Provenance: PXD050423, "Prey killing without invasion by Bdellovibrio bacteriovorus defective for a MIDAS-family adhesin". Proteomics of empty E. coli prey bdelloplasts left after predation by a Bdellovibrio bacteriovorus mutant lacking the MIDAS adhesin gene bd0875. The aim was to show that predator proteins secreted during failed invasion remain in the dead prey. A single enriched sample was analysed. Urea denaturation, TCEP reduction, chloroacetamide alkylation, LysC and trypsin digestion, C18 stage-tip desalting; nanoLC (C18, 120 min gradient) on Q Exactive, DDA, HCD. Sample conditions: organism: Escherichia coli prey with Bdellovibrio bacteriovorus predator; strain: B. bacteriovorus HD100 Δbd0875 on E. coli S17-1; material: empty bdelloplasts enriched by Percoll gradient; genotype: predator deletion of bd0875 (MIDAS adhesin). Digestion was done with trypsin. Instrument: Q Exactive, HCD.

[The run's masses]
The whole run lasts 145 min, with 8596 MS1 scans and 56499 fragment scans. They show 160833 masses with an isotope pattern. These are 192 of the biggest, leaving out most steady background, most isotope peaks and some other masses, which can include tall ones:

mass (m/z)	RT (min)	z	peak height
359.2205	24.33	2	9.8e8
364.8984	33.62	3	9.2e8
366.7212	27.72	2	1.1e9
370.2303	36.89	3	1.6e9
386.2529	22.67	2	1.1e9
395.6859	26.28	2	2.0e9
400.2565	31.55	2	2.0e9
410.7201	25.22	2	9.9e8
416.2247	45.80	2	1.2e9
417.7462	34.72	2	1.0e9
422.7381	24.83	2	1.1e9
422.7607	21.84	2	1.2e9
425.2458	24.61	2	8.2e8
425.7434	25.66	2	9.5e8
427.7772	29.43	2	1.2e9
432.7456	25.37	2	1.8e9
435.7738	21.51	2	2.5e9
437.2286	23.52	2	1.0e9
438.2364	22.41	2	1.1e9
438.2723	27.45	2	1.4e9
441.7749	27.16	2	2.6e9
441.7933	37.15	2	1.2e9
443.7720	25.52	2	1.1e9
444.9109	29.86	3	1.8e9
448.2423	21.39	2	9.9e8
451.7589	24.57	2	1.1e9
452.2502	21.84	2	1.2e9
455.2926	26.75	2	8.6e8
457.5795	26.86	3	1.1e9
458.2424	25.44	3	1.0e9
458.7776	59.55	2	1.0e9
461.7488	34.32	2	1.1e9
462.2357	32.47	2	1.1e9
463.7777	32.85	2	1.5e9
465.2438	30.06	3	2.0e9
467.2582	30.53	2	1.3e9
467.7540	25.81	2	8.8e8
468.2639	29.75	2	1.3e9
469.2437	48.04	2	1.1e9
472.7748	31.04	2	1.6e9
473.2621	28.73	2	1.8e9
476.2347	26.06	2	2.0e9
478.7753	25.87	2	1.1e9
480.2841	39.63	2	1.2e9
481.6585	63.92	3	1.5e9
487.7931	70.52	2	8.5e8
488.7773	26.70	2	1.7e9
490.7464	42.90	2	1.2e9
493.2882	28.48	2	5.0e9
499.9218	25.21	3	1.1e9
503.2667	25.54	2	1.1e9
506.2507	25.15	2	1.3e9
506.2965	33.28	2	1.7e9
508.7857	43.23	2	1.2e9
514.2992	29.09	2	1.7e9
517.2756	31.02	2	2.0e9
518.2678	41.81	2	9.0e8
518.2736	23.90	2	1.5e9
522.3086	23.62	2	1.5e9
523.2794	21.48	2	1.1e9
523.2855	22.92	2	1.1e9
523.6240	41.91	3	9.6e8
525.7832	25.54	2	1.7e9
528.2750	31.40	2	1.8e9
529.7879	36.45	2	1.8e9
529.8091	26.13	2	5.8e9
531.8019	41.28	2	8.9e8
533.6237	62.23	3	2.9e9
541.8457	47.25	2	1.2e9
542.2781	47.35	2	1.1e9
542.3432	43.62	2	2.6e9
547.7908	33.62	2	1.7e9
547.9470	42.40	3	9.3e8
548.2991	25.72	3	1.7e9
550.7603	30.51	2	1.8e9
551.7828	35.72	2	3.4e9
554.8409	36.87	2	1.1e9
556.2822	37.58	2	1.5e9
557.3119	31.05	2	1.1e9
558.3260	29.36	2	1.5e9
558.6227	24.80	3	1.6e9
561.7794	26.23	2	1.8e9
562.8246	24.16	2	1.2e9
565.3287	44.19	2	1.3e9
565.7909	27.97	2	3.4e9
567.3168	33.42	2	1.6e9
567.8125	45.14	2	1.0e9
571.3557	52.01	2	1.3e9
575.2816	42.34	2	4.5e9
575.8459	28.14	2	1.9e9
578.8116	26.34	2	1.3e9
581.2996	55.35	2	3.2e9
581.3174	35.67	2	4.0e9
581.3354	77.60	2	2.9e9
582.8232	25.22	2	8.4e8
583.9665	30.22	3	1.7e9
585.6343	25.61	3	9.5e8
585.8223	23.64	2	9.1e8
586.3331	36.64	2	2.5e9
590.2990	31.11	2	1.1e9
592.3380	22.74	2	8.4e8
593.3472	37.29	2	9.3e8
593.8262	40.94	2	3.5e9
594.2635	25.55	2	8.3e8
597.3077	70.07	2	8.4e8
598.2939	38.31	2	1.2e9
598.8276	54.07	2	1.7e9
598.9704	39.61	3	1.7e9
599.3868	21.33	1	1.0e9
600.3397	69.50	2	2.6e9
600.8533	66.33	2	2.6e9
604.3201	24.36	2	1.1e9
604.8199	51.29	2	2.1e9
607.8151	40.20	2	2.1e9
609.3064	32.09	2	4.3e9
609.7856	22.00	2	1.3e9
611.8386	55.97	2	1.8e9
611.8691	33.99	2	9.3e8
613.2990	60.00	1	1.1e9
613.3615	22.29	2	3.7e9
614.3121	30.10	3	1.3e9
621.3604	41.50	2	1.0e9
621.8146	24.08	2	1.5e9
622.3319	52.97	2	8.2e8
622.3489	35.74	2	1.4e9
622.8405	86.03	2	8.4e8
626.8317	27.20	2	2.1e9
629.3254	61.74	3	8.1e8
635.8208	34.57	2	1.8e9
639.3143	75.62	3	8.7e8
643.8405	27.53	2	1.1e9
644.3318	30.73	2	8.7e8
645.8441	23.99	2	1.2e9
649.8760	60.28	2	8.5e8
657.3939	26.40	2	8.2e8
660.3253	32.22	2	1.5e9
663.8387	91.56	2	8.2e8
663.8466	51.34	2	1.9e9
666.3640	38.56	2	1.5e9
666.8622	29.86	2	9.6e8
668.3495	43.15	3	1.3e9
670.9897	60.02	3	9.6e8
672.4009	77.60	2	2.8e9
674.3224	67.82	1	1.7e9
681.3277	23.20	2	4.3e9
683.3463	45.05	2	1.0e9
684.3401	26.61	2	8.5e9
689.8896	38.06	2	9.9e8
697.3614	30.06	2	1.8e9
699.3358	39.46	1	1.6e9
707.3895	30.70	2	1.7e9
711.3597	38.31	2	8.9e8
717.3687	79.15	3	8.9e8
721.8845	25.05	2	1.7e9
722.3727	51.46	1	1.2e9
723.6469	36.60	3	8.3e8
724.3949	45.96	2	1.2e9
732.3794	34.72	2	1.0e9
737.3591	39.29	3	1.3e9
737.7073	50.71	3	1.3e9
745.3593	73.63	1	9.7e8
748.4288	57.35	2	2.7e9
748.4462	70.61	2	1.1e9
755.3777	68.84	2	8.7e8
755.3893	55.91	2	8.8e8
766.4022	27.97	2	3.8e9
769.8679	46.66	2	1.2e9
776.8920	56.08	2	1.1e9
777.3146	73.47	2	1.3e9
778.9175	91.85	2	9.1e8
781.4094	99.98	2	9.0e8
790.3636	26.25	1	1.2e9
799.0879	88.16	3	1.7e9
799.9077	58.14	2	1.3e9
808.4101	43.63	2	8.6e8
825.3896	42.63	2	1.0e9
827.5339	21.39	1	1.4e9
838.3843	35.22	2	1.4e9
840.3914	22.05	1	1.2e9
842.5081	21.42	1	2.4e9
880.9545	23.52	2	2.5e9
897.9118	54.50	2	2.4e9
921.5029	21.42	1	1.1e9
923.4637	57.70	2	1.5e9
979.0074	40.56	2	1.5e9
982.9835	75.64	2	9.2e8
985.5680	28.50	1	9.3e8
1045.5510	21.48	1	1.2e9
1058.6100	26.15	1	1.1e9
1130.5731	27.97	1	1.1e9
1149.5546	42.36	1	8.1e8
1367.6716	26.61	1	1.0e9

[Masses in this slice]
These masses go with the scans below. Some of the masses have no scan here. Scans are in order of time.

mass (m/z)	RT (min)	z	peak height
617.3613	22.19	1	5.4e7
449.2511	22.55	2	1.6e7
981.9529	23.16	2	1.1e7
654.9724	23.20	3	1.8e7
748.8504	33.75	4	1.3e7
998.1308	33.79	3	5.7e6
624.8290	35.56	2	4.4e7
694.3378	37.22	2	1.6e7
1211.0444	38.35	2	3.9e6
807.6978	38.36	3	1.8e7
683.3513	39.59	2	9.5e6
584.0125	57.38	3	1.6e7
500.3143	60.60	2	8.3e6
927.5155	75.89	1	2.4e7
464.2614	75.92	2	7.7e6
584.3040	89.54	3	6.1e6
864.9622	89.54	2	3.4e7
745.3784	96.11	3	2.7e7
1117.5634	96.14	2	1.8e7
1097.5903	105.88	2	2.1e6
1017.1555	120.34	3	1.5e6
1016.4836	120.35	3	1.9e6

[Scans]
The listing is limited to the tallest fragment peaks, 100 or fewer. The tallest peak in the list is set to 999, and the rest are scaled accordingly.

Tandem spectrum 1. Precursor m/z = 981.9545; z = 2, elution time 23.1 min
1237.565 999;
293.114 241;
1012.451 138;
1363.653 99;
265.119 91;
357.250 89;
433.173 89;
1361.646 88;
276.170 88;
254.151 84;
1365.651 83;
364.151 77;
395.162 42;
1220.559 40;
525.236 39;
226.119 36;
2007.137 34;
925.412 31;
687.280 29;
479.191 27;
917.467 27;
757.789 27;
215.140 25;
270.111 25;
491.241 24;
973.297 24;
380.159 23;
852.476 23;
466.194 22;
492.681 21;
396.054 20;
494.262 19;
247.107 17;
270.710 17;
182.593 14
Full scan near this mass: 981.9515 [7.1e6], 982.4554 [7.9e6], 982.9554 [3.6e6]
ID: YEASFKPQSGGMEQTFR (very likely, 90%)
Explained peaks:
- 226.119: int(PQ)
- 265.119: a2
- 276.170: int(FK)
- 293.114: b2
- 364.151: b3
- 433.173: b4-H2O
- 925.412: y8
- 1012.451: y9
- 1237.565: y11
- 1365.651: y12

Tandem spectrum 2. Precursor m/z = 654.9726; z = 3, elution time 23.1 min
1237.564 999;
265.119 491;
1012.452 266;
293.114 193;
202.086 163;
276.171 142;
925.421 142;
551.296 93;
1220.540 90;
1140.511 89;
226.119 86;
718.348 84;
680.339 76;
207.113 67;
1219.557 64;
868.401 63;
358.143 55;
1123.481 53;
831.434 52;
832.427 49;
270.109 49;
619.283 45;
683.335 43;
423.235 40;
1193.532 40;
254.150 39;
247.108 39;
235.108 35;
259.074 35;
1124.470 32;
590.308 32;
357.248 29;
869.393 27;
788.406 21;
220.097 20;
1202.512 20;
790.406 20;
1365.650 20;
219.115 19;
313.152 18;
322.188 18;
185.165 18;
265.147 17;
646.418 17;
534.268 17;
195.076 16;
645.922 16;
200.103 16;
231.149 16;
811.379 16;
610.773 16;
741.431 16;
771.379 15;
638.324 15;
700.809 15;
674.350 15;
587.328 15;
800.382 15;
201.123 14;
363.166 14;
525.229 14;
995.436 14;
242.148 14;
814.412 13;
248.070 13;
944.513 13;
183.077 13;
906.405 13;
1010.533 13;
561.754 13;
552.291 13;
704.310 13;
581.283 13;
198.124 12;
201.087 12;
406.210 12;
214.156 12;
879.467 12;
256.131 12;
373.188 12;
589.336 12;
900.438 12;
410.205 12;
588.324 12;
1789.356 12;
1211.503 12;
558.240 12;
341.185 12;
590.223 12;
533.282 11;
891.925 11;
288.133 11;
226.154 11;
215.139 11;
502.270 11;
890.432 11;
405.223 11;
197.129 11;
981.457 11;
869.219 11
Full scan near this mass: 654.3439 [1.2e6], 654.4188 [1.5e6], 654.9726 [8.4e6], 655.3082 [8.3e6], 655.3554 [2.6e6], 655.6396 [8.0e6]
The same neutral mass as scan 1, at another charge and at about the same time. Shared peaks include scan 1's b2, y8, y9, y11 and y12.
ID: YEASFKPQSGGMEQTFR (near certain, 99%)
Explained peaks:
- 183.077: int(EA-H2O)
- 198.124: int(PQ-CO)
- 201.087: int(EA)
- 207.113: int(SF-CO)
- 226.119: int(PQ)
- 226.154: int(KP)
- 235.108: int(SF)
- 265.119: a2
- 276.171: int(FK)
- 293.114: b2
- 313.152: int(PQS)
- 322.188: y2
- 405.223: y3-H2O
- 406.210: y3-NH3
- 423.235: y3
- 533.282: y4-H2O
- 534.268: y4-NH3
- 551.296: y4
- 561.754: y10-H2O^2
- 610.773: y11-NH3^2
- 619.283: y11^2
- 680.339: y5
- 683.335: y12^2
- 800.382: y14^2
- 811.379: y6
- 868.401: y7
- 925.421: y8
- 995.436: y9-NH3
- 1012.452: y9
- 1123.481: y10-NH3
- 1140.511: y10
- 1219.557: y11-H2O
- 1220.540: y11-NH3
- 1237.564: y11
- 1365.650: y12

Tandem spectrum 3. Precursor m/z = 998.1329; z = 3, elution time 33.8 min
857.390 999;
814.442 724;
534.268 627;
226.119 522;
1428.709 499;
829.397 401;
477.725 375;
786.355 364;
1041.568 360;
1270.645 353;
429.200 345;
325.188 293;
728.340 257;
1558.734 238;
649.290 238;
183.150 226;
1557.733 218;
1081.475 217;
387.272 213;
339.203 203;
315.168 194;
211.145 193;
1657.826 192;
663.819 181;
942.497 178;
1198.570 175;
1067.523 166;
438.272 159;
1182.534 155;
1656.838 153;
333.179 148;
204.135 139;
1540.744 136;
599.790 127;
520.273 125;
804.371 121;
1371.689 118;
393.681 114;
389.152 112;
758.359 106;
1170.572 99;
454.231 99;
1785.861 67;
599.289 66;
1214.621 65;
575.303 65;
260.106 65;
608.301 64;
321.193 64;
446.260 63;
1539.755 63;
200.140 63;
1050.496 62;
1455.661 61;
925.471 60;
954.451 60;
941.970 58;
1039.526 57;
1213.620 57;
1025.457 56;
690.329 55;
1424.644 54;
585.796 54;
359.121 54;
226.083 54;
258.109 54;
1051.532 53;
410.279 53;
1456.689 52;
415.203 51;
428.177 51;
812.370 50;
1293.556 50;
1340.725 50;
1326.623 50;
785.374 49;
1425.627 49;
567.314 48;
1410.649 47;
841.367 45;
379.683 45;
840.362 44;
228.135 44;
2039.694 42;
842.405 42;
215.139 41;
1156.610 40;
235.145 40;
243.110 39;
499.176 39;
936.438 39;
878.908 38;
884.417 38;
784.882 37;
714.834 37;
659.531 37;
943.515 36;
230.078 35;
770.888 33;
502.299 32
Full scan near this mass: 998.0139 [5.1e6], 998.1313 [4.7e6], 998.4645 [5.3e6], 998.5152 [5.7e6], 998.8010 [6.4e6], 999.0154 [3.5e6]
ID: YVDRDHAPLMQEINQTGGYNDEIEGK (near certain, 99%)
Explained peaks:
- 183.150: int(PL-CO)
- 200.140: int(IN-CO)
- 204.135: y2
- 211.145: int(PL)
- 228.135: int(IN)
- 230.078: int(ND)
- 235.145: a2
- 243.110: int(NQ)
- 258.109: int(QE)
- 260.106: int(MQ)
- 315.168: y3-H2O
- 333.179: y3
- 359.121: int(NDE)
- 389.152: int(MQE)
- 393.681: b6^2
- 429.200: b7^2
- 446.260: y4
- 477.725: b8^2
- 534.268: b4
- 575.303: y5
- 599.289: int(PLMQE)
- 599.790: b10^2
- 649.290: b5
- 663.819: b11^2
- 690.329: y6
- 728.340: b12^2
- 758.359: a6
- 784.882: b13^2
- 786.355: b6
- 804.371: y7
- 829.397: a7
- 840.362: b7-NH3
- 841.367: b7-NH3+i
- 857.390: b7
- 936.438: b8-H2O
- 954.451: b8
- 1050.496: b9-NH3
- 1067.523: b9
- 1081.475: y10
- 1170.572: a10
- 1182.534: y11
- 1198.570: b10
- 1293.556: y12-NH3
- 1326.623: b11
- 1424.644: y13
- 1455.661: b12

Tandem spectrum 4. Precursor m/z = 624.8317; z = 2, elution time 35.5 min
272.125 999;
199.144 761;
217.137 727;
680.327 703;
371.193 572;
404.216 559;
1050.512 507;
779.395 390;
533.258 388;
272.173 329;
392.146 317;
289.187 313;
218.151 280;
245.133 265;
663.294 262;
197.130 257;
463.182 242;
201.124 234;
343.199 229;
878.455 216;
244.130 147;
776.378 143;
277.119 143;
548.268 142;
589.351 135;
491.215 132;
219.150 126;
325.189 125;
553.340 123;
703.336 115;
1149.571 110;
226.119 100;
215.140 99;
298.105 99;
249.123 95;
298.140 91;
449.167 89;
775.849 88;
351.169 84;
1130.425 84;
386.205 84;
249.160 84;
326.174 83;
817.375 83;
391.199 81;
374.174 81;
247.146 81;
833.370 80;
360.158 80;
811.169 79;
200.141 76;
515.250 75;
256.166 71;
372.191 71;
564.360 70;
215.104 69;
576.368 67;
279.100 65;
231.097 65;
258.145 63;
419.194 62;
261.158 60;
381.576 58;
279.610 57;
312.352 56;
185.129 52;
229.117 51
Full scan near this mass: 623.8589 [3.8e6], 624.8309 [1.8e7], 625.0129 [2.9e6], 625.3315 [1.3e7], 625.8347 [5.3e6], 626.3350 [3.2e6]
ID: VVGDVVFEDAAK (very likely, 90%)
Explained peaks:
- 199.144: b2
- 200.141: y2-H2O
- 201.124: y2-NH3
- 215.104: int(DV)
- 218.151: y2
- 219.150: int(VF-CO)
- 247.146: int(VF)
- 249.123: int(FE-CO)
- 256.166: b3
- 272.125: int(VGD)
- 277.119: int(FE)
- 289.187: y3
- 343.199: a4
- 371.193: b4
- 386.205: y4-H2O
- 392.146: int(FED)
- 404.216: y4
- 463.182: int(FEDA)
- 491.215: int(VFED)
- 515.250: y5-H2O
- 533.258: y5
- 663.294: y6-NH3
- 680.327: y6
- 779.395: y7
- 878.455: y8
- 1050.512: y10
- 1149.571: y11

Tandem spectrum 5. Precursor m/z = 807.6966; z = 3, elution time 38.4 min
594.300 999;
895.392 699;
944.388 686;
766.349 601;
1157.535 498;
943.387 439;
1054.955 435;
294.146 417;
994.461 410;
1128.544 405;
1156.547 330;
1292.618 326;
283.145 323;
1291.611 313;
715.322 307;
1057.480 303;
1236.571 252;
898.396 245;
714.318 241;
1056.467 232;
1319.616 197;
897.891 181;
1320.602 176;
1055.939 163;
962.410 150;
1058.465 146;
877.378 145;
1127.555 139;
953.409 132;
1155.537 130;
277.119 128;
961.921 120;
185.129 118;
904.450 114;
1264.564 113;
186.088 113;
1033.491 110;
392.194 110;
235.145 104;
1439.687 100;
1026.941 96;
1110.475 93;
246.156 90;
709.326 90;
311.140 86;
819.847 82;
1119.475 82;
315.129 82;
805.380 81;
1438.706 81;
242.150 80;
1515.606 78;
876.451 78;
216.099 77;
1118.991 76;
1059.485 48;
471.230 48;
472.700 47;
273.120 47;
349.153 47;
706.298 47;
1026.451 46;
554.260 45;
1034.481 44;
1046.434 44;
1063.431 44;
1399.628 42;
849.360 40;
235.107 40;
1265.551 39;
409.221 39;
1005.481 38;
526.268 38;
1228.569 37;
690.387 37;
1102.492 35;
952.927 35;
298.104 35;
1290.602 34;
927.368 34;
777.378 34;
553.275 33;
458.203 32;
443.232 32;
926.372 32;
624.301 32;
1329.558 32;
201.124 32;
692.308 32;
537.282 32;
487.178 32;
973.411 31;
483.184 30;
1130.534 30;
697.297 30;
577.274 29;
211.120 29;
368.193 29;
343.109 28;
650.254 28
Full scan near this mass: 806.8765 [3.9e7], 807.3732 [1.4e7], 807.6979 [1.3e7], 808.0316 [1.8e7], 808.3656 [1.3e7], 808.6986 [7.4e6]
ID: ALQGEQGVVEC(+57.02)AYVEGDGQYAR with a sodium ion in place of a proton (+21.982 Da) (unlocalised) (very likely, 90%)
Explained peaks:
- 185.129: b2
- 246.156: y2
- 315.129: int(QGE)
- 349.153: int(GQY)
- 392.194: y3-NH3
- 409.221: y3
- 537.282: y4
- 577.274: y5-NH3
- 594.300: y5
- 692.308: y6-NH3
- 709.326: y6
- 766.349: y7
- 819.847: y14^2
- 877.378: y8-H2O
- 895.392: y8
- 897.891: y16^2
- 898.396: y16^2+i
- 953.409: y17-NH3^2
- 961.921: y17^2
- 994.461: y9
- 1026.451: y18^2
- 1033.491: b10
- 1046.434: y19-NH3^2
- 1054.955: y19^2
- 1110.475: y20-NH3^2
- 1118.991: y20^2
- 1157.535: y10
- 1228.569: y11
- 1236.571: a12
- 1264.564: b12

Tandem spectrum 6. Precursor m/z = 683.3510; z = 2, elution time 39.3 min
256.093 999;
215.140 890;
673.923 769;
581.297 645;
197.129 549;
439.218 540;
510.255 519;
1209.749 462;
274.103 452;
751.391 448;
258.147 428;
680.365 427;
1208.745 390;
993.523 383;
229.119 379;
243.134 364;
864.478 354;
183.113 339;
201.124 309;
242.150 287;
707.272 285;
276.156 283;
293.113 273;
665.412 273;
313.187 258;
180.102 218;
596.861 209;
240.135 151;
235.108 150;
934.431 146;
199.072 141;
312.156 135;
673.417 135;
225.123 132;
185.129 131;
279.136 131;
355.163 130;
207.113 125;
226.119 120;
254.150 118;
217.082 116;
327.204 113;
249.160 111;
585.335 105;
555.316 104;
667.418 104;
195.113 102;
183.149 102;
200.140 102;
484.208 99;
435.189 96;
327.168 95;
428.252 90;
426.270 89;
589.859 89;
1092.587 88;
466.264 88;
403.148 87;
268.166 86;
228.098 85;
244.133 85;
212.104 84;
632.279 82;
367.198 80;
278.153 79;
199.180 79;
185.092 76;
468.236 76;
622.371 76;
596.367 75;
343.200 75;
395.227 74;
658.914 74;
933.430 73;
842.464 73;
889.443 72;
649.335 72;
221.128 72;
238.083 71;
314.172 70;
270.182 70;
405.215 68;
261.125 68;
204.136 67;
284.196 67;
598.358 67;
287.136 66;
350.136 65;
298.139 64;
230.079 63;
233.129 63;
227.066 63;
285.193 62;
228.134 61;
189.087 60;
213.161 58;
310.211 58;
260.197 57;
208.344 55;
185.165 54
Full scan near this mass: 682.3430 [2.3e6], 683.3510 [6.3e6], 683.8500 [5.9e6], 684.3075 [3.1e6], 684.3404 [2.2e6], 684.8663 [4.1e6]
ID: GSEVELAVAAYEK (near certain, 99%)
Explained peaks:
- 242.150: int(AVA)
- 256.093: b3-H2O
- 258.147: y2-H2O
- 274.103: b3
- 276.156: y2
- 284.196: int(LAV)
- 313.187: int(AVAA)
- 314.172: int(ELA)
- 355.163: b4-H2O
- 367.198: y7-H2O^2
- 405.215: int(VAAY)
- 435.189: int(AAYE)
- 439.218: y3
- 484.208: b5-H2O
- 510.255: y4
- 581.297: y5
- 680.365: y6
- 751.391: y7
- 864.478: y8
- 993.523: y9
- 1092.587: y10

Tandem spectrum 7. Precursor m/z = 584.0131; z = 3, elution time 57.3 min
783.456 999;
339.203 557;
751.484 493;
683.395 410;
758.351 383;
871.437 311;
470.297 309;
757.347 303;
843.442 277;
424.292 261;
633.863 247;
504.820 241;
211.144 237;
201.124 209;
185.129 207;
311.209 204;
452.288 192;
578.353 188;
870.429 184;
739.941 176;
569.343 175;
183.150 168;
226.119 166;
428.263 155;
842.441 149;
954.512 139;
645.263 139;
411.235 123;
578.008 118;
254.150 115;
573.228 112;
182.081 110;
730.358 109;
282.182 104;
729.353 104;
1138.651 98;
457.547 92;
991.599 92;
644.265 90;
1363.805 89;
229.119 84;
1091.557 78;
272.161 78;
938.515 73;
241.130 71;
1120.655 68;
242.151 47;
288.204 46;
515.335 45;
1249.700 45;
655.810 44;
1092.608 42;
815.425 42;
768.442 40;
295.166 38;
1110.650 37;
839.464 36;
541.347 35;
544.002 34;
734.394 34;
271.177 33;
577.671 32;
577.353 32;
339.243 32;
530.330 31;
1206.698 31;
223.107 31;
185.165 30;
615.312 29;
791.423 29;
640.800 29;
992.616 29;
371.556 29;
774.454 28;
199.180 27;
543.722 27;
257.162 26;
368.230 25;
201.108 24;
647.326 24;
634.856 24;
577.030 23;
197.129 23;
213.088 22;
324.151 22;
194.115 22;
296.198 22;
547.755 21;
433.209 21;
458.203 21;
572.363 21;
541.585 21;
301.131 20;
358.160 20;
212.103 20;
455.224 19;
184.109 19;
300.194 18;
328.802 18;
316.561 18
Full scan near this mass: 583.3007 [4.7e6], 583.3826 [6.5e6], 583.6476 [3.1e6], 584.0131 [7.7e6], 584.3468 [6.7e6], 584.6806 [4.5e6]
ID: AISLVEETRPLLPGVR (near certain, 99%)
Explained peaks:
- 185.129: b2
- 254.150: b3-H2O
- 257.162: y2-NH3
- 271.177: y5^2
- 272.161: b3
- 282.182: int(SLV-H2O)
- 300.194: int(SLV)
- 358.160: int(VEE)
- 411.235: y4-NH3
- 428.263: y4
- 504.820: y9^2
- 541.347: y5
- 569.343: y10^2
- 578.008: p-H2O^3
- 633.863: y11^2
- 683.395: y12^2
- 739.941: y13^2
- 751.484: y7
- 774.454: y14-H2O^2
- 783.456: y14^2
- 843.442: b8
- 991.599: y9-NH3
- 1120.655: y10-NH3
- 1249.700: y11-NH3

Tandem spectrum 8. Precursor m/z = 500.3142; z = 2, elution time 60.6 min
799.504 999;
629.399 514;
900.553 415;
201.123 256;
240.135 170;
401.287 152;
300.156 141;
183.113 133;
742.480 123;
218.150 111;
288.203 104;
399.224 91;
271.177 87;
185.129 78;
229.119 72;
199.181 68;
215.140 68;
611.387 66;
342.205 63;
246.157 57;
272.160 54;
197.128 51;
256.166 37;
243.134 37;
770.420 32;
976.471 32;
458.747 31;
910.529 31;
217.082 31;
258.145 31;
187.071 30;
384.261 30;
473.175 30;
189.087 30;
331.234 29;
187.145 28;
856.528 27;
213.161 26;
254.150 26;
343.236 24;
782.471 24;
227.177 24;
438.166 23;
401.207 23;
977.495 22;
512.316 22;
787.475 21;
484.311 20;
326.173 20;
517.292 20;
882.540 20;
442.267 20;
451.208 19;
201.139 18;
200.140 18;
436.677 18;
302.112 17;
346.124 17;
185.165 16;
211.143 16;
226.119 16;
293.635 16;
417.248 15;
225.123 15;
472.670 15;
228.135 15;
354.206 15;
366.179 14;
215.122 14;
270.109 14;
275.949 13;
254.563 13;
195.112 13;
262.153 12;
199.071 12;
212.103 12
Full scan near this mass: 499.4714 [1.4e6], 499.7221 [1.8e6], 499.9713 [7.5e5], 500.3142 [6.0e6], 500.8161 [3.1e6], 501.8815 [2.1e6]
ID: VTGLEVLLR (near certain, 99%)
Explained peaks:
- 183.113: b2-H2O
- 185.165: int(VL-CO)
- 199.181: int(LL-CO)
- 201.123: b2
- 213.161: int(VL)
- 215.140: int(LE-CO)
- 225.123: int(LE-H2O)
- 227.177: int(LL)
- 229.119: int(EV)
- 240.135: b3-H2O
- 243.134: int(LE)
- 254.150: int(TGL-H2O)
- 258.145: b3
- 271.177: y2-NH3
- 272.160: int(TGL)
- 288.203: y2
- 300.156: int(GLE)
- 342.205: int(LEV)
- 384.261: y3-NH3
- 399.224: int(GLEV)
- 401.207: int(TGLE)
- 401.287: y3
- 442.267: y8-NH3^2
- 611.387: y5-H2O
- 629.399: y5
- 742.480: y6
- 782.471: y7-NH3
- 799.504: y7
- 882.540: y8-H2O
- 900.553: y8

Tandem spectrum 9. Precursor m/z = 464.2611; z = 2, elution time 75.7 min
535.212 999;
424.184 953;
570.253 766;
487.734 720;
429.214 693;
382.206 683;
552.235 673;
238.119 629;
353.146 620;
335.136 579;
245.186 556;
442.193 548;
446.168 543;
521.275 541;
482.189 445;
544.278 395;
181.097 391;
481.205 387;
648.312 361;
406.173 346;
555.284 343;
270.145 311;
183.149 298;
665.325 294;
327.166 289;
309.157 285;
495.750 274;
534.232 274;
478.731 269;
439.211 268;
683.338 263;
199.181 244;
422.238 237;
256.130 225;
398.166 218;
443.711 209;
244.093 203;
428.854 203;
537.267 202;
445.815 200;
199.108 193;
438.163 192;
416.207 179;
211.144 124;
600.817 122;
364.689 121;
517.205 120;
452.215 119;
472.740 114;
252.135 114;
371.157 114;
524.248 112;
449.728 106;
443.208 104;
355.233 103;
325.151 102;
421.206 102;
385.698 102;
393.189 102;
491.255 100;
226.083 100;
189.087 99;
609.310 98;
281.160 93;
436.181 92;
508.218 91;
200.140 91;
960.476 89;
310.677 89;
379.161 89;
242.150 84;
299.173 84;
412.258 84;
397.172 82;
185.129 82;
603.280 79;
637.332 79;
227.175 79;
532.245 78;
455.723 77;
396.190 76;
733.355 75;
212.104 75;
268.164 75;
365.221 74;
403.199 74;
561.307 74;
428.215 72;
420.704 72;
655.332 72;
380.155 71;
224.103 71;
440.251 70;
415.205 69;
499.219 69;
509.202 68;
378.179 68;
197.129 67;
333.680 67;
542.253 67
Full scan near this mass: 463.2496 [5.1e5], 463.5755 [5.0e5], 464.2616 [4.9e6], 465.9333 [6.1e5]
ID: QDGPTALIL (near certain, 98%)
Explained peaks:
- 226.083: b2-H2O
- 227.175: y2-H2O
- 244.093: b2
- 245.186: y2
- 380.155: b4-H2O
- 398.166: b4
- 481.205: b5-H2O
- 482.189: b5-NH3
- 499.219: b5
- 570.253: b6
- 665.325: b7-H2O
- 683.338: b7

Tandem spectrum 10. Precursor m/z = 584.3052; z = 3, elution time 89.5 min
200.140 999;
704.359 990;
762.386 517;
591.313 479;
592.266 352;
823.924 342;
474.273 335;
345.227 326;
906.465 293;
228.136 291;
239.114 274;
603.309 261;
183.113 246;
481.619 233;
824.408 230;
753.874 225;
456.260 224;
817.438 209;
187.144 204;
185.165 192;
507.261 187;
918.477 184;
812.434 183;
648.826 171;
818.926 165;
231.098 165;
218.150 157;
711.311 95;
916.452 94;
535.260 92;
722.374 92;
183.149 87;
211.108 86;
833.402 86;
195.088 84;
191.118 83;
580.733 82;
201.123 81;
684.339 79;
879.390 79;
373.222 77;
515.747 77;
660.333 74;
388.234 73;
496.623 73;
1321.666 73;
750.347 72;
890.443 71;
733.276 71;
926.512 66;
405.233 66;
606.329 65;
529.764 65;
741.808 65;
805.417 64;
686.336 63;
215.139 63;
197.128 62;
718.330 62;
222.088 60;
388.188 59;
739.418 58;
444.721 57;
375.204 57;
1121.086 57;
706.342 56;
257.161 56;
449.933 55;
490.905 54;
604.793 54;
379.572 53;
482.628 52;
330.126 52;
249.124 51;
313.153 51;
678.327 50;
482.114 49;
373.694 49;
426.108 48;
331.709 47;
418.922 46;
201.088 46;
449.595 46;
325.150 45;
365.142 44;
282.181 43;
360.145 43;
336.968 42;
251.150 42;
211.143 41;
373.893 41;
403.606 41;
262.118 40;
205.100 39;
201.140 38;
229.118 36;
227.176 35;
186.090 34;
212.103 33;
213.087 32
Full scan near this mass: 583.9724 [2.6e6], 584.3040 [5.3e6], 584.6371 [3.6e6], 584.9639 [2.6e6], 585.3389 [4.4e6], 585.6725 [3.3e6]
ID: NLNLDLQTLTEEAVR and a sodium ion in place of a proton (+21.982 Da), position not fixed by the fragments (very likely, 90%)
Explained peaks:
- 187.144: int(TL-CO)
- 197.128: int(TL-H2O)
- 200.140: a2
- 201.088: int(EA)
- 211.108: b2-NH3
- 213.087: int(TE-H2O)
- 215.139: int(TL)
- 228.136: b2
- 231.098: int(TE)
- 257.161: y2-NH3
- 325.150: b3-NH3
- 345.227: y3
- 365.142: int(NLD(+21.98))
- 456.260: y4-H2O
- 474.273: y4
- 592.266: b5
- 603.309: y5
- 648.826: y11^2
- 686.336: y6-H2O
- 704.359: y6
- 753.874: y13-NH3^2
- 762.386: y13^2
- 805.417: a7
- 817.438: y7
- 818.926: y14^2
- 833.402: b7
- 916.452: b8-H2O
- 918.477: y8

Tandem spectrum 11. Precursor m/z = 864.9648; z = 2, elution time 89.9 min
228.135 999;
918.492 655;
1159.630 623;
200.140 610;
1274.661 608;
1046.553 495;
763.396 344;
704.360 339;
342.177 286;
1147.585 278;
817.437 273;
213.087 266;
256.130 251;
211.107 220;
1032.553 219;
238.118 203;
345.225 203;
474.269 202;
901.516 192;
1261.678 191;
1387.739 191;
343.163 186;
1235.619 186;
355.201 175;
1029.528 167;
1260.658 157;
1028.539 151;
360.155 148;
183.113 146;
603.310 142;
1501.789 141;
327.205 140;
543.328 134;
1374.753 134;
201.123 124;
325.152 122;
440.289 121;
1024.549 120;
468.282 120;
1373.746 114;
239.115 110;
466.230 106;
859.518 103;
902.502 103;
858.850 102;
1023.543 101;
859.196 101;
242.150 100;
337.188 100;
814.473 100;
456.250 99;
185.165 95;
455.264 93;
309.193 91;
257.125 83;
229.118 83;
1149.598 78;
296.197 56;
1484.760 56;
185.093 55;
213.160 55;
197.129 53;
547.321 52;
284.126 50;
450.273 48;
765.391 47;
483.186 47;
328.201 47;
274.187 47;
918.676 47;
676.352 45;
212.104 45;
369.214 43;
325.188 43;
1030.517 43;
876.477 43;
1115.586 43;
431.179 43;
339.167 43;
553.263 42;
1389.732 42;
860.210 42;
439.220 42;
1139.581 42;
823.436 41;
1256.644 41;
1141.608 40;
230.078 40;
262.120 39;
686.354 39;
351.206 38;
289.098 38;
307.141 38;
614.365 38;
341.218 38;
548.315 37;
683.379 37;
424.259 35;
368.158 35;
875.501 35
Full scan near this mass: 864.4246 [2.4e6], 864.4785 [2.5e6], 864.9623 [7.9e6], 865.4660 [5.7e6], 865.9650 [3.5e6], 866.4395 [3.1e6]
Against scan 10, the neutral mass is about 21.98 Da lighter. Shared peaks include that scan's b2, y3, y4, y5, y6, y7 and y8.
ID: NLNLDLQTLTEEAVR (near certain, 99%)
Explained peaks:
- 200.140: a2
- 201.123: int(LD-CO)
- 211.107: b2-NH3
- 228.135: b2
- 229.118: int(LD)
- 242.150: int(LQ)
- 274.187: y2
- 325.152: b3-NH3
- 328.201: y3-NH3
- 341.218: int(LNL)
- 342.177: b3
- 343.163: int(NLD)
- 345.225: y3
- 431.179: int(TEEA)
- 455.264: b4
- 456.250: int(LNLD)
- 474.269: y4
- 553.263: b5-NH3
- 603.310: y5
- 683.379: b6
- 686.354: y6-H2O
- 704.360: y6
- 817.437: y7
- 918.492: y8
- 1028.539: y9-H2O
- 1029.528: y9-NH3
- 1046.553: y9
- 1141.608: y10-H2O
- 1159.630: y10
- 1256.644: y11-H2O
- 1274.661: y11
- 1387.739: y12
- 1484.760: y13-NH3
- 1501.789: y13

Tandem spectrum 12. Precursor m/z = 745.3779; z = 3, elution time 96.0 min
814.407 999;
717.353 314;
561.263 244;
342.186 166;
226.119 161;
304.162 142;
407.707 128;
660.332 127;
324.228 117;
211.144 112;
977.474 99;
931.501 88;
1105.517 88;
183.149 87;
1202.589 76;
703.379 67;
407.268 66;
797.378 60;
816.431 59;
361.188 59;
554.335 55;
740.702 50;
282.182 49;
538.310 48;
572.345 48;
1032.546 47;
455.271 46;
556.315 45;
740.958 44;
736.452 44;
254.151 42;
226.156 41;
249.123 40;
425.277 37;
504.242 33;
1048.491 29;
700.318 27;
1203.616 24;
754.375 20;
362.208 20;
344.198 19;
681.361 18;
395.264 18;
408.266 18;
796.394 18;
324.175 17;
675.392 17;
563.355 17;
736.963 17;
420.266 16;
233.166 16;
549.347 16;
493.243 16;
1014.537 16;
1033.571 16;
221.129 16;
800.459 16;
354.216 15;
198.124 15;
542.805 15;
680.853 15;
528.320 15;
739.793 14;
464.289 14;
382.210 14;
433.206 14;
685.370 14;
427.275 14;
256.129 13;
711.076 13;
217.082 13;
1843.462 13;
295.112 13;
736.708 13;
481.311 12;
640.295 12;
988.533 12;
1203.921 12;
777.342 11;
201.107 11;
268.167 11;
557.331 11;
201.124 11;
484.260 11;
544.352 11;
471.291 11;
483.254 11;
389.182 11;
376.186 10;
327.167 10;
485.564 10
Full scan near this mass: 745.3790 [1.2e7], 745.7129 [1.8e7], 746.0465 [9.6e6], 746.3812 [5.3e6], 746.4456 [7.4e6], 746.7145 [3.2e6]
ID: MPIITFIDTPGAYPGVGAEER (near certain, 99%)
Explained peaks:
- 183.149: int(PI-CO)
- 201.107: a2
- 211.144: int(PI)
- 217.082: int(DT)
- 221.129: int(TF-CO)
- 226.119: int(PGA)
- 249.123: int(TF)
- 254.151: int(PGV)
- 256.129: int(TPG)
- 304.162: y2
- 324.175: b3-H2O
- 324.228: int(PII)
- 327.167: int(TPGA)
- 342.186: b3
- 344.198: int(ITF-H2O)
- 362.208: int(ITF)
- 376.186: int(FID)
- 382.210: int(PGVGA)
- 389.182: int(PGAY)
- 407.707: y8^2
- 425.277: int(PIIT)
- 427.275: a4
- 433.206: y3
- 455.271: b4
- 504.242: y4
- 528.320: a5
- 538.310: b5-H2O
- 556.315: b5
- 561.263: y5
- 572.345: int(PIITF)
- 660.332: y6
- 675.392: a6
- 685.370: b6-H2O
- 700.318: y7-NH3
- 703.379: b6
- 717.353: y7
- 796.394: y8-H2O
- 797.378: y8-NH3
- 814.407: y8
- 931.501: b8
- 977.474: y9
- 1014.537: b9-H2O
- 1032.546: b9
- 1105.517: y11
- 1202.589: y12

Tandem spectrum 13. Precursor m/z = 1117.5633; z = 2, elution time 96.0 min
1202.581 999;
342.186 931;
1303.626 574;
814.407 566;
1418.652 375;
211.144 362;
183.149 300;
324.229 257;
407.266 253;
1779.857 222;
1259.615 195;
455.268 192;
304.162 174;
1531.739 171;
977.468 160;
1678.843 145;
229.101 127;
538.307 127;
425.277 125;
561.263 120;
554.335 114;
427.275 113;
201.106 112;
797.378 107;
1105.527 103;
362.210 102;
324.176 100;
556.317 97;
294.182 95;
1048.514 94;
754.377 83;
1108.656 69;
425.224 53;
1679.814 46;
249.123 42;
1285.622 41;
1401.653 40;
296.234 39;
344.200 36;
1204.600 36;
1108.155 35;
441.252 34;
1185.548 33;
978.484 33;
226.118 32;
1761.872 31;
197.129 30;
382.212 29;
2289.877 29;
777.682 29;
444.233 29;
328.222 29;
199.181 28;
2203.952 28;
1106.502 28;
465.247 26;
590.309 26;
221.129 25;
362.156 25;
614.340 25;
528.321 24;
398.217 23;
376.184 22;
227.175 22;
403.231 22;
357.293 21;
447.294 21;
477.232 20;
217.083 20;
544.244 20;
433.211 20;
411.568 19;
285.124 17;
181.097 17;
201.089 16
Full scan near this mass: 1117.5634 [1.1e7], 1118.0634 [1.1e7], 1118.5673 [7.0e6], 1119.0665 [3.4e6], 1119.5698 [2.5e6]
Same neutral mass as scan 12, in a different charge state and at about the same time. Shared peaks include scan 12's b4, b5, y2, y5, y8, y9, y11 and y12.
ID: MPIITFIDTPGAYPGVGAEER (near certain, 99%)
Explained peaks:
- 183.149: int(PI-CO)
- 199.181: int(II-CO)
- 201.106: a2
- 211.144: int(PI)
- 217.083: int(DT)
- 221.129: int(TF-CO)
- 226.118: int(PGA)
- 227.175: int(II)
- 229.101: b2
- 249.123: int(TF)
- 304.162: y2
- 324.176: b3-H2O
- 324.229: int(PII)
- 328.222: int(IIT)
- 342.186: b3
- 344.200: int(ITF-H2O)
- 362.210: int(ITF)
- 376.184: int(FID)
- 425.277: int(PIIT)
- 427.275: a4
- 455.268: b4
- 477.232: int(TFID)
- 528.321: a5
- 538.307: b5-H2O
- 556.317: b5
- 561.263: y5
- 797.378: y8-NH3
- 814.407: y8
- 977.468: y9
- 1048.514: y10
- 1105.527: y11
- 1185.548: y12-NH3
- 1202.581: y12
- 1285.622: y13-H2O
- 1303.626: y13
- 1418.652: y14
- 1531.739: y15
- 1779.857: y17

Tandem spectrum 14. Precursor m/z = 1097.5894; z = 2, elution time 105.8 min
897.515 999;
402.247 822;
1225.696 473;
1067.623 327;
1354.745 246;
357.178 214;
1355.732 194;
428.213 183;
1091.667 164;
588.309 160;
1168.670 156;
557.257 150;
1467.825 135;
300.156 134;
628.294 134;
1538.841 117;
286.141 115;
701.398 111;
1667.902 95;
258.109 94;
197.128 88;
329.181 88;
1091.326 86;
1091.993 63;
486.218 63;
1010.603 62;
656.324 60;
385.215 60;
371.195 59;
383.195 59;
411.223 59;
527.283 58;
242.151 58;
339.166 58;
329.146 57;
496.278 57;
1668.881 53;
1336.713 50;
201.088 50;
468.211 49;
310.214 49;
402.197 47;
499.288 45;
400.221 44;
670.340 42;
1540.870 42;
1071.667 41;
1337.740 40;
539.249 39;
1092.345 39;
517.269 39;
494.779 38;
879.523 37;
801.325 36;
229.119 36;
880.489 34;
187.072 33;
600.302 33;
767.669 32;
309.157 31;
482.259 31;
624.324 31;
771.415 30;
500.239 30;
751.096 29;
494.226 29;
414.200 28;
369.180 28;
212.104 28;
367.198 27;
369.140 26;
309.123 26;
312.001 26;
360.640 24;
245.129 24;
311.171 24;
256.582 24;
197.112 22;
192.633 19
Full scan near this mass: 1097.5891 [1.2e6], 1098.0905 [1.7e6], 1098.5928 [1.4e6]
ID: AVADAVEALEGTGIPVIADGGIR (near certain, 99%)
Explained peaks:
- 187.072: int(AD)
- 197.128: int(PV)
- 201.088: int(EA)
- 229.119: int(VE)
- 242.151: b3
- 258.109: int(ADA)
- 286.141: int(VAD)
- 300.156: int(AVE)
- 310.214: int(IPV)
- 329.181: a4
- 339.166: b4-H2O
- 357.178: b4
- 371.195: int(AVEA)
- 385.215: y4-NH3
- 400.221: a5
- 402.247: y4
- 428.213: b5
- 496.278: int(PVIAD)
- 499.288: a6
- 517.269: y5
- 527.283: b6
- 588.309: y6
- 656.324: b7
- 701.398: y7
- 880.489: y9-NH3
- 897.515: y9
- 1010.603: y10
- 1067.623: y11
- 1168.670: y12
- 1225.696: y13
- 1336.713: y14-H2O
- 1354.745: y14
- 1467.825: y15
- 1538.841: y16
- 1667.902: y17

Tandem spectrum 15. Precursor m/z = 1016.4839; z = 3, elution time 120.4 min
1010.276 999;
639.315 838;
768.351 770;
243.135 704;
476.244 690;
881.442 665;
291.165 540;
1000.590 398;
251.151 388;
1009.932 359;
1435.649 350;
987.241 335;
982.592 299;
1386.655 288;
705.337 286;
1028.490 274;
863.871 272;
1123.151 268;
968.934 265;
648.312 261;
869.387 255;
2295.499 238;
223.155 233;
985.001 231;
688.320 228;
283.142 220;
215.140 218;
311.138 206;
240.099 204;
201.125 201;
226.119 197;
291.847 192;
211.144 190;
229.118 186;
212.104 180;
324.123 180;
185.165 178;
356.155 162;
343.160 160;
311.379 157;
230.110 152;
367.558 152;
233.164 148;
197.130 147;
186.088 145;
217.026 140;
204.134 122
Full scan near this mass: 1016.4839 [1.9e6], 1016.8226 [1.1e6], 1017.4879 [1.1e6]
ID: HISYFGPEANDFGLLEQTFIEYGQSGK (very likely, 90%)
Explained peaks:
- 186.088: int(AN)
- 201.125: int(IS)
- 204.134: y2
- 215.140: int(LE-CO)
- 223.155: a2
- 230.110: y5-NH3^2
- 243.135: int(LE)
- 251.151: b2
- 283.142: int(YF-CO)
- 291.165: y3
- 311.138: int(YF)
- 476.244: y5
- 639.315: y6
- 648.312: b5
- 705.337: b6
- 768.351: y7
- 881.442: y8
- 1028.490: y9
- 1386.655: y12
- 1435.649: b13

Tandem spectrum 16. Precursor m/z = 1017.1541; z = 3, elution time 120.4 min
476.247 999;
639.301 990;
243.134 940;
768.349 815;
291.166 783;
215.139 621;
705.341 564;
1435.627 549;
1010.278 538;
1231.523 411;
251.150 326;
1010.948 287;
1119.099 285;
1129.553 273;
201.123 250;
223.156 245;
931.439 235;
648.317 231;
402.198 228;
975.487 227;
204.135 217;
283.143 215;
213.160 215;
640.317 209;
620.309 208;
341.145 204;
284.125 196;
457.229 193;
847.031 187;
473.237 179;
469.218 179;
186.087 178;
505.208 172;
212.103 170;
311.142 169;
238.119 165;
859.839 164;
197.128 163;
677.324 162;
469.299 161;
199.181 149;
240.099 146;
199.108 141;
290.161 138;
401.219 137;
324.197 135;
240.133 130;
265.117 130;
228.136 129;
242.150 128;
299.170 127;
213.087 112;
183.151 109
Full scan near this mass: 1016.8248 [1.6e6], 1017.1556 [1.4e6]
ID: HISYFGPEANDFGLLEQTFIEYGQSGK with an M+2 precursor (very likely, 85%); else other (long shot, 15%)
Explained peaks:
- 186.087: int(AN)
- 201.123: int(IS)
- 204.135: y2
- 215.139: int(LE-CO)
- 223.156: a2
- 243.134: int(LE)
- 251.150: b2
- 284.125: int(GPE)
- 291.166: y3
- 401.219: y4-H2O
- 402.198: y4-NH3
- 476.247: y5
- 620.309: y11-H2O^2
- 639.301: y6
- 648.317: b5
- 705.341: b6
- 768.349: y7
- 931.439: b8
- 1129.553: y10
- 1231.523: b11
- 1435.627: b13

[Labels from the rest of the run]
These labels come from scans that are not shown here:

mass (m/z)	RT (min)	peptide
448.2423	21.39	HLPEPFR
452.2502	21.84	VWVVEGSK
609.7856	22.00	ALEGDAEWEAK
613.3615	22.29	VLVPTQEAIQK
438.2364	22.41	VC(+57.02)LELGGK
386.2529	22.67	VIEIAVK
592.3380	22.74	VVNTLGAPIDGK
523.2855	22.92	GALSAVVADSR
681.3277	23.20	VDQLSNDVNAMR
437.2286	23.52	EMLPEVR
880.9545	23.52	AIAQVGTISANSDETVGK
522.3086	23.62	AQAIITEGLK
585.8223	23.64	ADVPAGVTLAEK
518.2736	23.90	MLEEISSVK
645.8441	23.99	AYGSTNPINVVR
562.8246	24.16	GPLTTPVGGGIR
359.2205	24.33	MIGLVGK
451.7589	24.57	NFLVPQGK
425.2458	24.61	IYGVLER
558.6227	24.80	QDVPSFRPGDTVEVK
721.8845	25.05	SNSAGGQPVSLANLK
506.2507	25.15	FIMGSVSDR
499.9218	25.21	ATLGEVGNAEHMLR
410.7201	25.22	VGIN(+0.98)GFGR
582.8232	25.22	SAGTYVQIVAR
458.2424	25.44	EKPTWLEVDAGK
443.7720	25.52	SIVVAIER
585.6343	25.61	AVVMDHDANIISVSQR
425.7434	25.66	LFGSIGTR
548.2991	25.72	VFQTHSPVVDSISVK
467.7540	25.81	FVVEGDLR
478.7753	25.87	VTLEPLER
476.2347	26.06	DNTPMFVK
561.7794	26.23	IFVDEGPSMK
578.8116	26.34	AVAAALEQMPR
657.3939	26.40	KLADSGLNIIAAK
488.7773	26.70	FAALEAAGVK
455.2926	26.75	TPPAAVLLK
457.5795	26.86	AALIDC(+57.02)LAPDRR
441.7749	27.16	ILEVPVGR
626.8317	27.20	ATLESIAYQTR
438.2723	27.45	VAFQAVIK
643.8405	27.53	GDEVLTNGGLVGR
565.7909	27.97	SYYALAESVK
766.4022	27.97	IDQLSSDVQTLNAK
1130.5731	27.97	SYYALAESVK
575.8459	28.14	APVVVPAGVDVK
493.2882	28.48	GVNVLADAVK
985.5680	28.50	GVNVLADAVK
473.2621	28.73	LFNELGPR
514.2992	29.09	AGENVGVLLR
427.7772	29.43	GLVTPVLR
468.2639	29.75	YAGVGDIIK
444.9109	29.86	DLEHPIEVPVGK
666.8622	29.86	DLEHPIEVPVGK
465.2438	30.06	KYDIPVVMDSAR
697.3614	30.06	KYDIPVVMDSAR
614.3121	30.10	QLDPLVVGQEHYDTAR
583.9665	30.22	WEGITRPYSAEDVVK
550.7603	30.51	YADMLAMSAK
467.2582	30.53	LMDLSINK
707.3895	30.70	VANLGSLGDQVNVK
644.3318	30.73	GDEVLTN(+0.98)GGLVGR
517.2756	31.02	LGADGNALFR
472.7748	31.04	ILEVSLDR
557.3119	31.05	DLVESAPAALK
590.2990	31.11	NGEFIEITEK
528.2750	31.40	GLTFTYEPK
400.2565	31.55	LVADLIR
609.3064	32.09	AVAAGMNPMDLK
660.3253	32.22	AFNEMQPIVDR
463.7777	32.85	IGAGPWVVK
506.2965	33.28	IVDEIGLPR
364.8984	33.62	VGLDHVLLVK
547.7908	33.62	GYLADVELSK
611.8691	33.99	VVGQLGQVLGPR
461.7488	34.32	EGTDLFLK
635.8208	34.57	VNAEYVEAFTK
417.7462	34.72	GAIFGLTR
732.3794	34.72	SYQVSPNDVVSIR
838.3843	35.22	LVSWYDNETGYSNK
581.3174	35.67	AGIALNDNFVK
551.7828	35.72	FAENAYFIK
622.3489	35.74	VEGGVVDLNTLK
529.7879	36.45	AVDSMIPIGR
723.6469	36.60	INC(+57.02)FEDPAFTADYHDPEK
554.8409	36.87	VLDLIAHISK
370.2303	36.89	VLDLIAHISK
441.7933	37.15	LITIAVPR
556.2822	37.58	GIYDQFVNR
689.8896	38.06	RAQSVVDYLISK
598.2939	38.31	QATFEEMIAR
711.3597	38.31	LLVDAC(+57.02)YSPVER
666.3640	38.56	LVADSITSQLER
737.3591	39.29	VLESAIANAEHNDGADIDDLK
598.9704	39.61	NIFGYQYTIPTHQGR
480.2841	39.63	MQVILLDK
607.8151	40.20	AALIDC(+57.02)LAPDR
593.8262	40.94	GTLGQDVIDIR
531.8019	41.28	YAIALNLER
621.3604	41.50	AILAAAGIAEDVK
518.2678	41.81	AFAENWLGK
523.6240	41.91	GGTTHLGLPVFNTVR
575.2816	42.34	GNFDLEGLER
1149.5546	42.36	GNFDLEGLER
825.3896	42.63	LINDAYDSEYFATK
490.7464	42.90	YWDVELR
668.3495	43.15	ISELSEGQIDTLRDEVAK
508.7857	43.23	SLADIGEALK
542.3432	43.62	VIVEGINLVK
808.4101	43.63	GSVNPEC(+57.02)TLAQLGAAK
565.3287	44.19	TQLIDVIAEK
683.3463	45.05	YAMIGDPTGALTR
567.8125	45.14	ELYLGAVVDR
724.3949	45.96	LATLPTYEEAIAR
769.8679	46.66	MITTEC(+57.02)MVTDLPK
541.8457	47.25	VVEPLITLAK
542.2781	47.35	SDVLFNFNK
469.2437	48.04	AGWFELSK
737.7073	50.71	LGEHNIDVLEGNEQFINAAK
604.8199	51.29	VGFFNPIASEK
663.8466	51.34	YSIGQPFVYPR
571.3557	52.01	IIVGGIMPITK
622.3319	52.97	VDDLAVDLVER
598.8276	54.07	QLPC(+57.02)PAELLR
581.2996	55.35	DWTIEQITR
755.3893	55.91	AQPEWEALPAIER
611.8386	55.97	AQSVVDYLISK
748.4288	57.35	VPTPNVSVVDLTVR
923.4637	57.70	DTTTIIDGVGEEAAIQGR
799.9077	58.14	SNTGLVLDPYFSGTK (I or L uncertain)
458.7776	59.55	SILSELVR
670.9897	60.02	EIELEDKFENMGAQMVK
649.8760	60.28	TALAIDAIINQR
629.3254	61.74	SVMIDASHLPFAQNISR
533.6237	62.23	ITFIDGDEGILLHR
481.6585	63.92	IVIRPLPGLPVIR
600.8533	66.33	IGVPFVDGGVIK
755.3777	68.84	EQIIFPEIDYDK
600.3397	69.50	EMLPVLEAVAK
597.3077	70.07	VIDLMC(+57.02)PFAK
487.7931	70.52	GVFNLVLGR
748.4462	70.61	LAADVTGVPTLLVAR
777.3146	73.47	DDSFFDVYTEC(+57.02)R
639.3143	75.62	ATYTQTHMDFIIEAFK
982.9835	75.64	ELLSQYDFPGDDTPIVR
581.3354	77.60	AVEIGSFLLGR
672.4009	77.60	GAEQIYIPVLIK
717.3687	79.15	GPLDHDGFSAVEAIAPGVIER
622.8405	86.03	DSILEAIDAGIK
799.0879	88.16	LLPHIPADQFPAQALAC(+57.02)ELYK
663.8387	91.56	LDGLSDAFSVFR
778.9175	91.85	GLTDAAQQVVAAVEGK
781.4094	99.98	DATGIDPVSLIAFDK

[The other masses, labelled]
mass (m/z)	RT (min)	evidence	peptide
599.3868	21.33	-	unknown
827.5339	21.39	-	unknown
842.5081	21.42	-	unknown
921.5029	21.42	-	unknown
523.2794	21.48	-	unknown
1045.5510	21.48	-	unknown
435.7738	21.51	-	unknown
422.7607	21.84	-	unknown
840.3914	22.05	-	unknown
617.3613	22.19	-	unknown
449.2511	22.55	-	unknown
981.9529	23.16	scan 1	YEASFKPQSGGMEQTFR
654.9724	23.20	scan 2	YEASFKPQSGGMEQTFR
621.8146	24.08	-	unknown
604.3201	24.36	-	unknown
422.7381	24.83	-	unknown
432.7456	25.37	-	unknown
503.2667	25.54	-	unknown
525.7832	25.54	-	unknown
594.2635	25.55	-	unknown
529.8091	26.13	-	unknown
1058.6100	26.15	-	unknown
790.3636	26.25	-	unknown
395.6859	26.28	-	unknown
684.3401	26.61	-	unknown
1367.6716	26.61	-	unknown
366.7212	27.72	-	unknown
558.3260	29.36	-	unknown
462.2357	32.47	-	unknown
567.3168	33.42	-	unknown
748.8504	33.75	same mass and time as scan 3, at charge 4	YVDRDHAPLMQEINQTGGYNDEIEGK
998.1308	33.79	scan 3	YVDRDHAPLMQEINQTGGYNDEIEGK
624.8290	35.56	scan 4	VVGDVVFEDAAK
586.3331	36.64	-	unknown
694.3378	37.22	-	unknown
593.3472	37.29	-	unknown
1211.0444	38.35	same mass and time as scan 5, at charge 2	ALQGEQGVVEC(+57.02)AYVEGDGQYAR and a sodium ion in place of a proton (+21.982 Da), position not fixed by the fragments
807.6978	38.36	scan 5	ALQGEQGVVEC(+57.02)AYVEGDGQYAR and a sodium ion in place of a proton (+21.982 Da), position not fixed by the fragments
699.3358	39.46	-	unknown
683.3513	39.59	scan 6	GSEVELAVAAYEK
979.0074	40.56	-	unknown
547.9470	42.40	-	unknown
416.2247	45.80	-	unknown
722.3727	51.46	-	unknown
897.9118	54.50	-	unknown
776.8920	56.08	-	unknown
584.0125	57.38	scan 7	AISLVEETRPLLPGVR
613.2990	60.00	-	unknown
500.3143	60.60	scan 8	VTGLEVLLR
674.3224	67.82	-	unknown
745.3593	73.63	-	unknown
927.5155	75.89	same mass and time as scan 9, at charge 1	QDGPTALIL
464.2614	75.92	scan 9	QDGPTALIL
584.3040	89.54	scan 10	NLNLDLQTLTEEAVR and a sodium ion in place of a proton (+21.982 Da), position not fixed by the fragments
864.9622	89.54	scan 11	NLNLDLQTLTEEAVR
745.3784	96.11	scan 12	MPIITFIDTPGAYPGVGAEER
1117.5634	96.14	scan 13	MPIITFIDTPGAYPGVGAEER
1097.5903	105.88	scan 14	AVADAVEALEGTGIPVIADGGIR
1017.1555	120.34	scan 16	HISYFGPEANDFGLLEQTFIEYGQSGK with an M+2 precursor
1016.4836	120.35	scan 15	HISYFGPEANDFGLLEQTFIEYGQSGK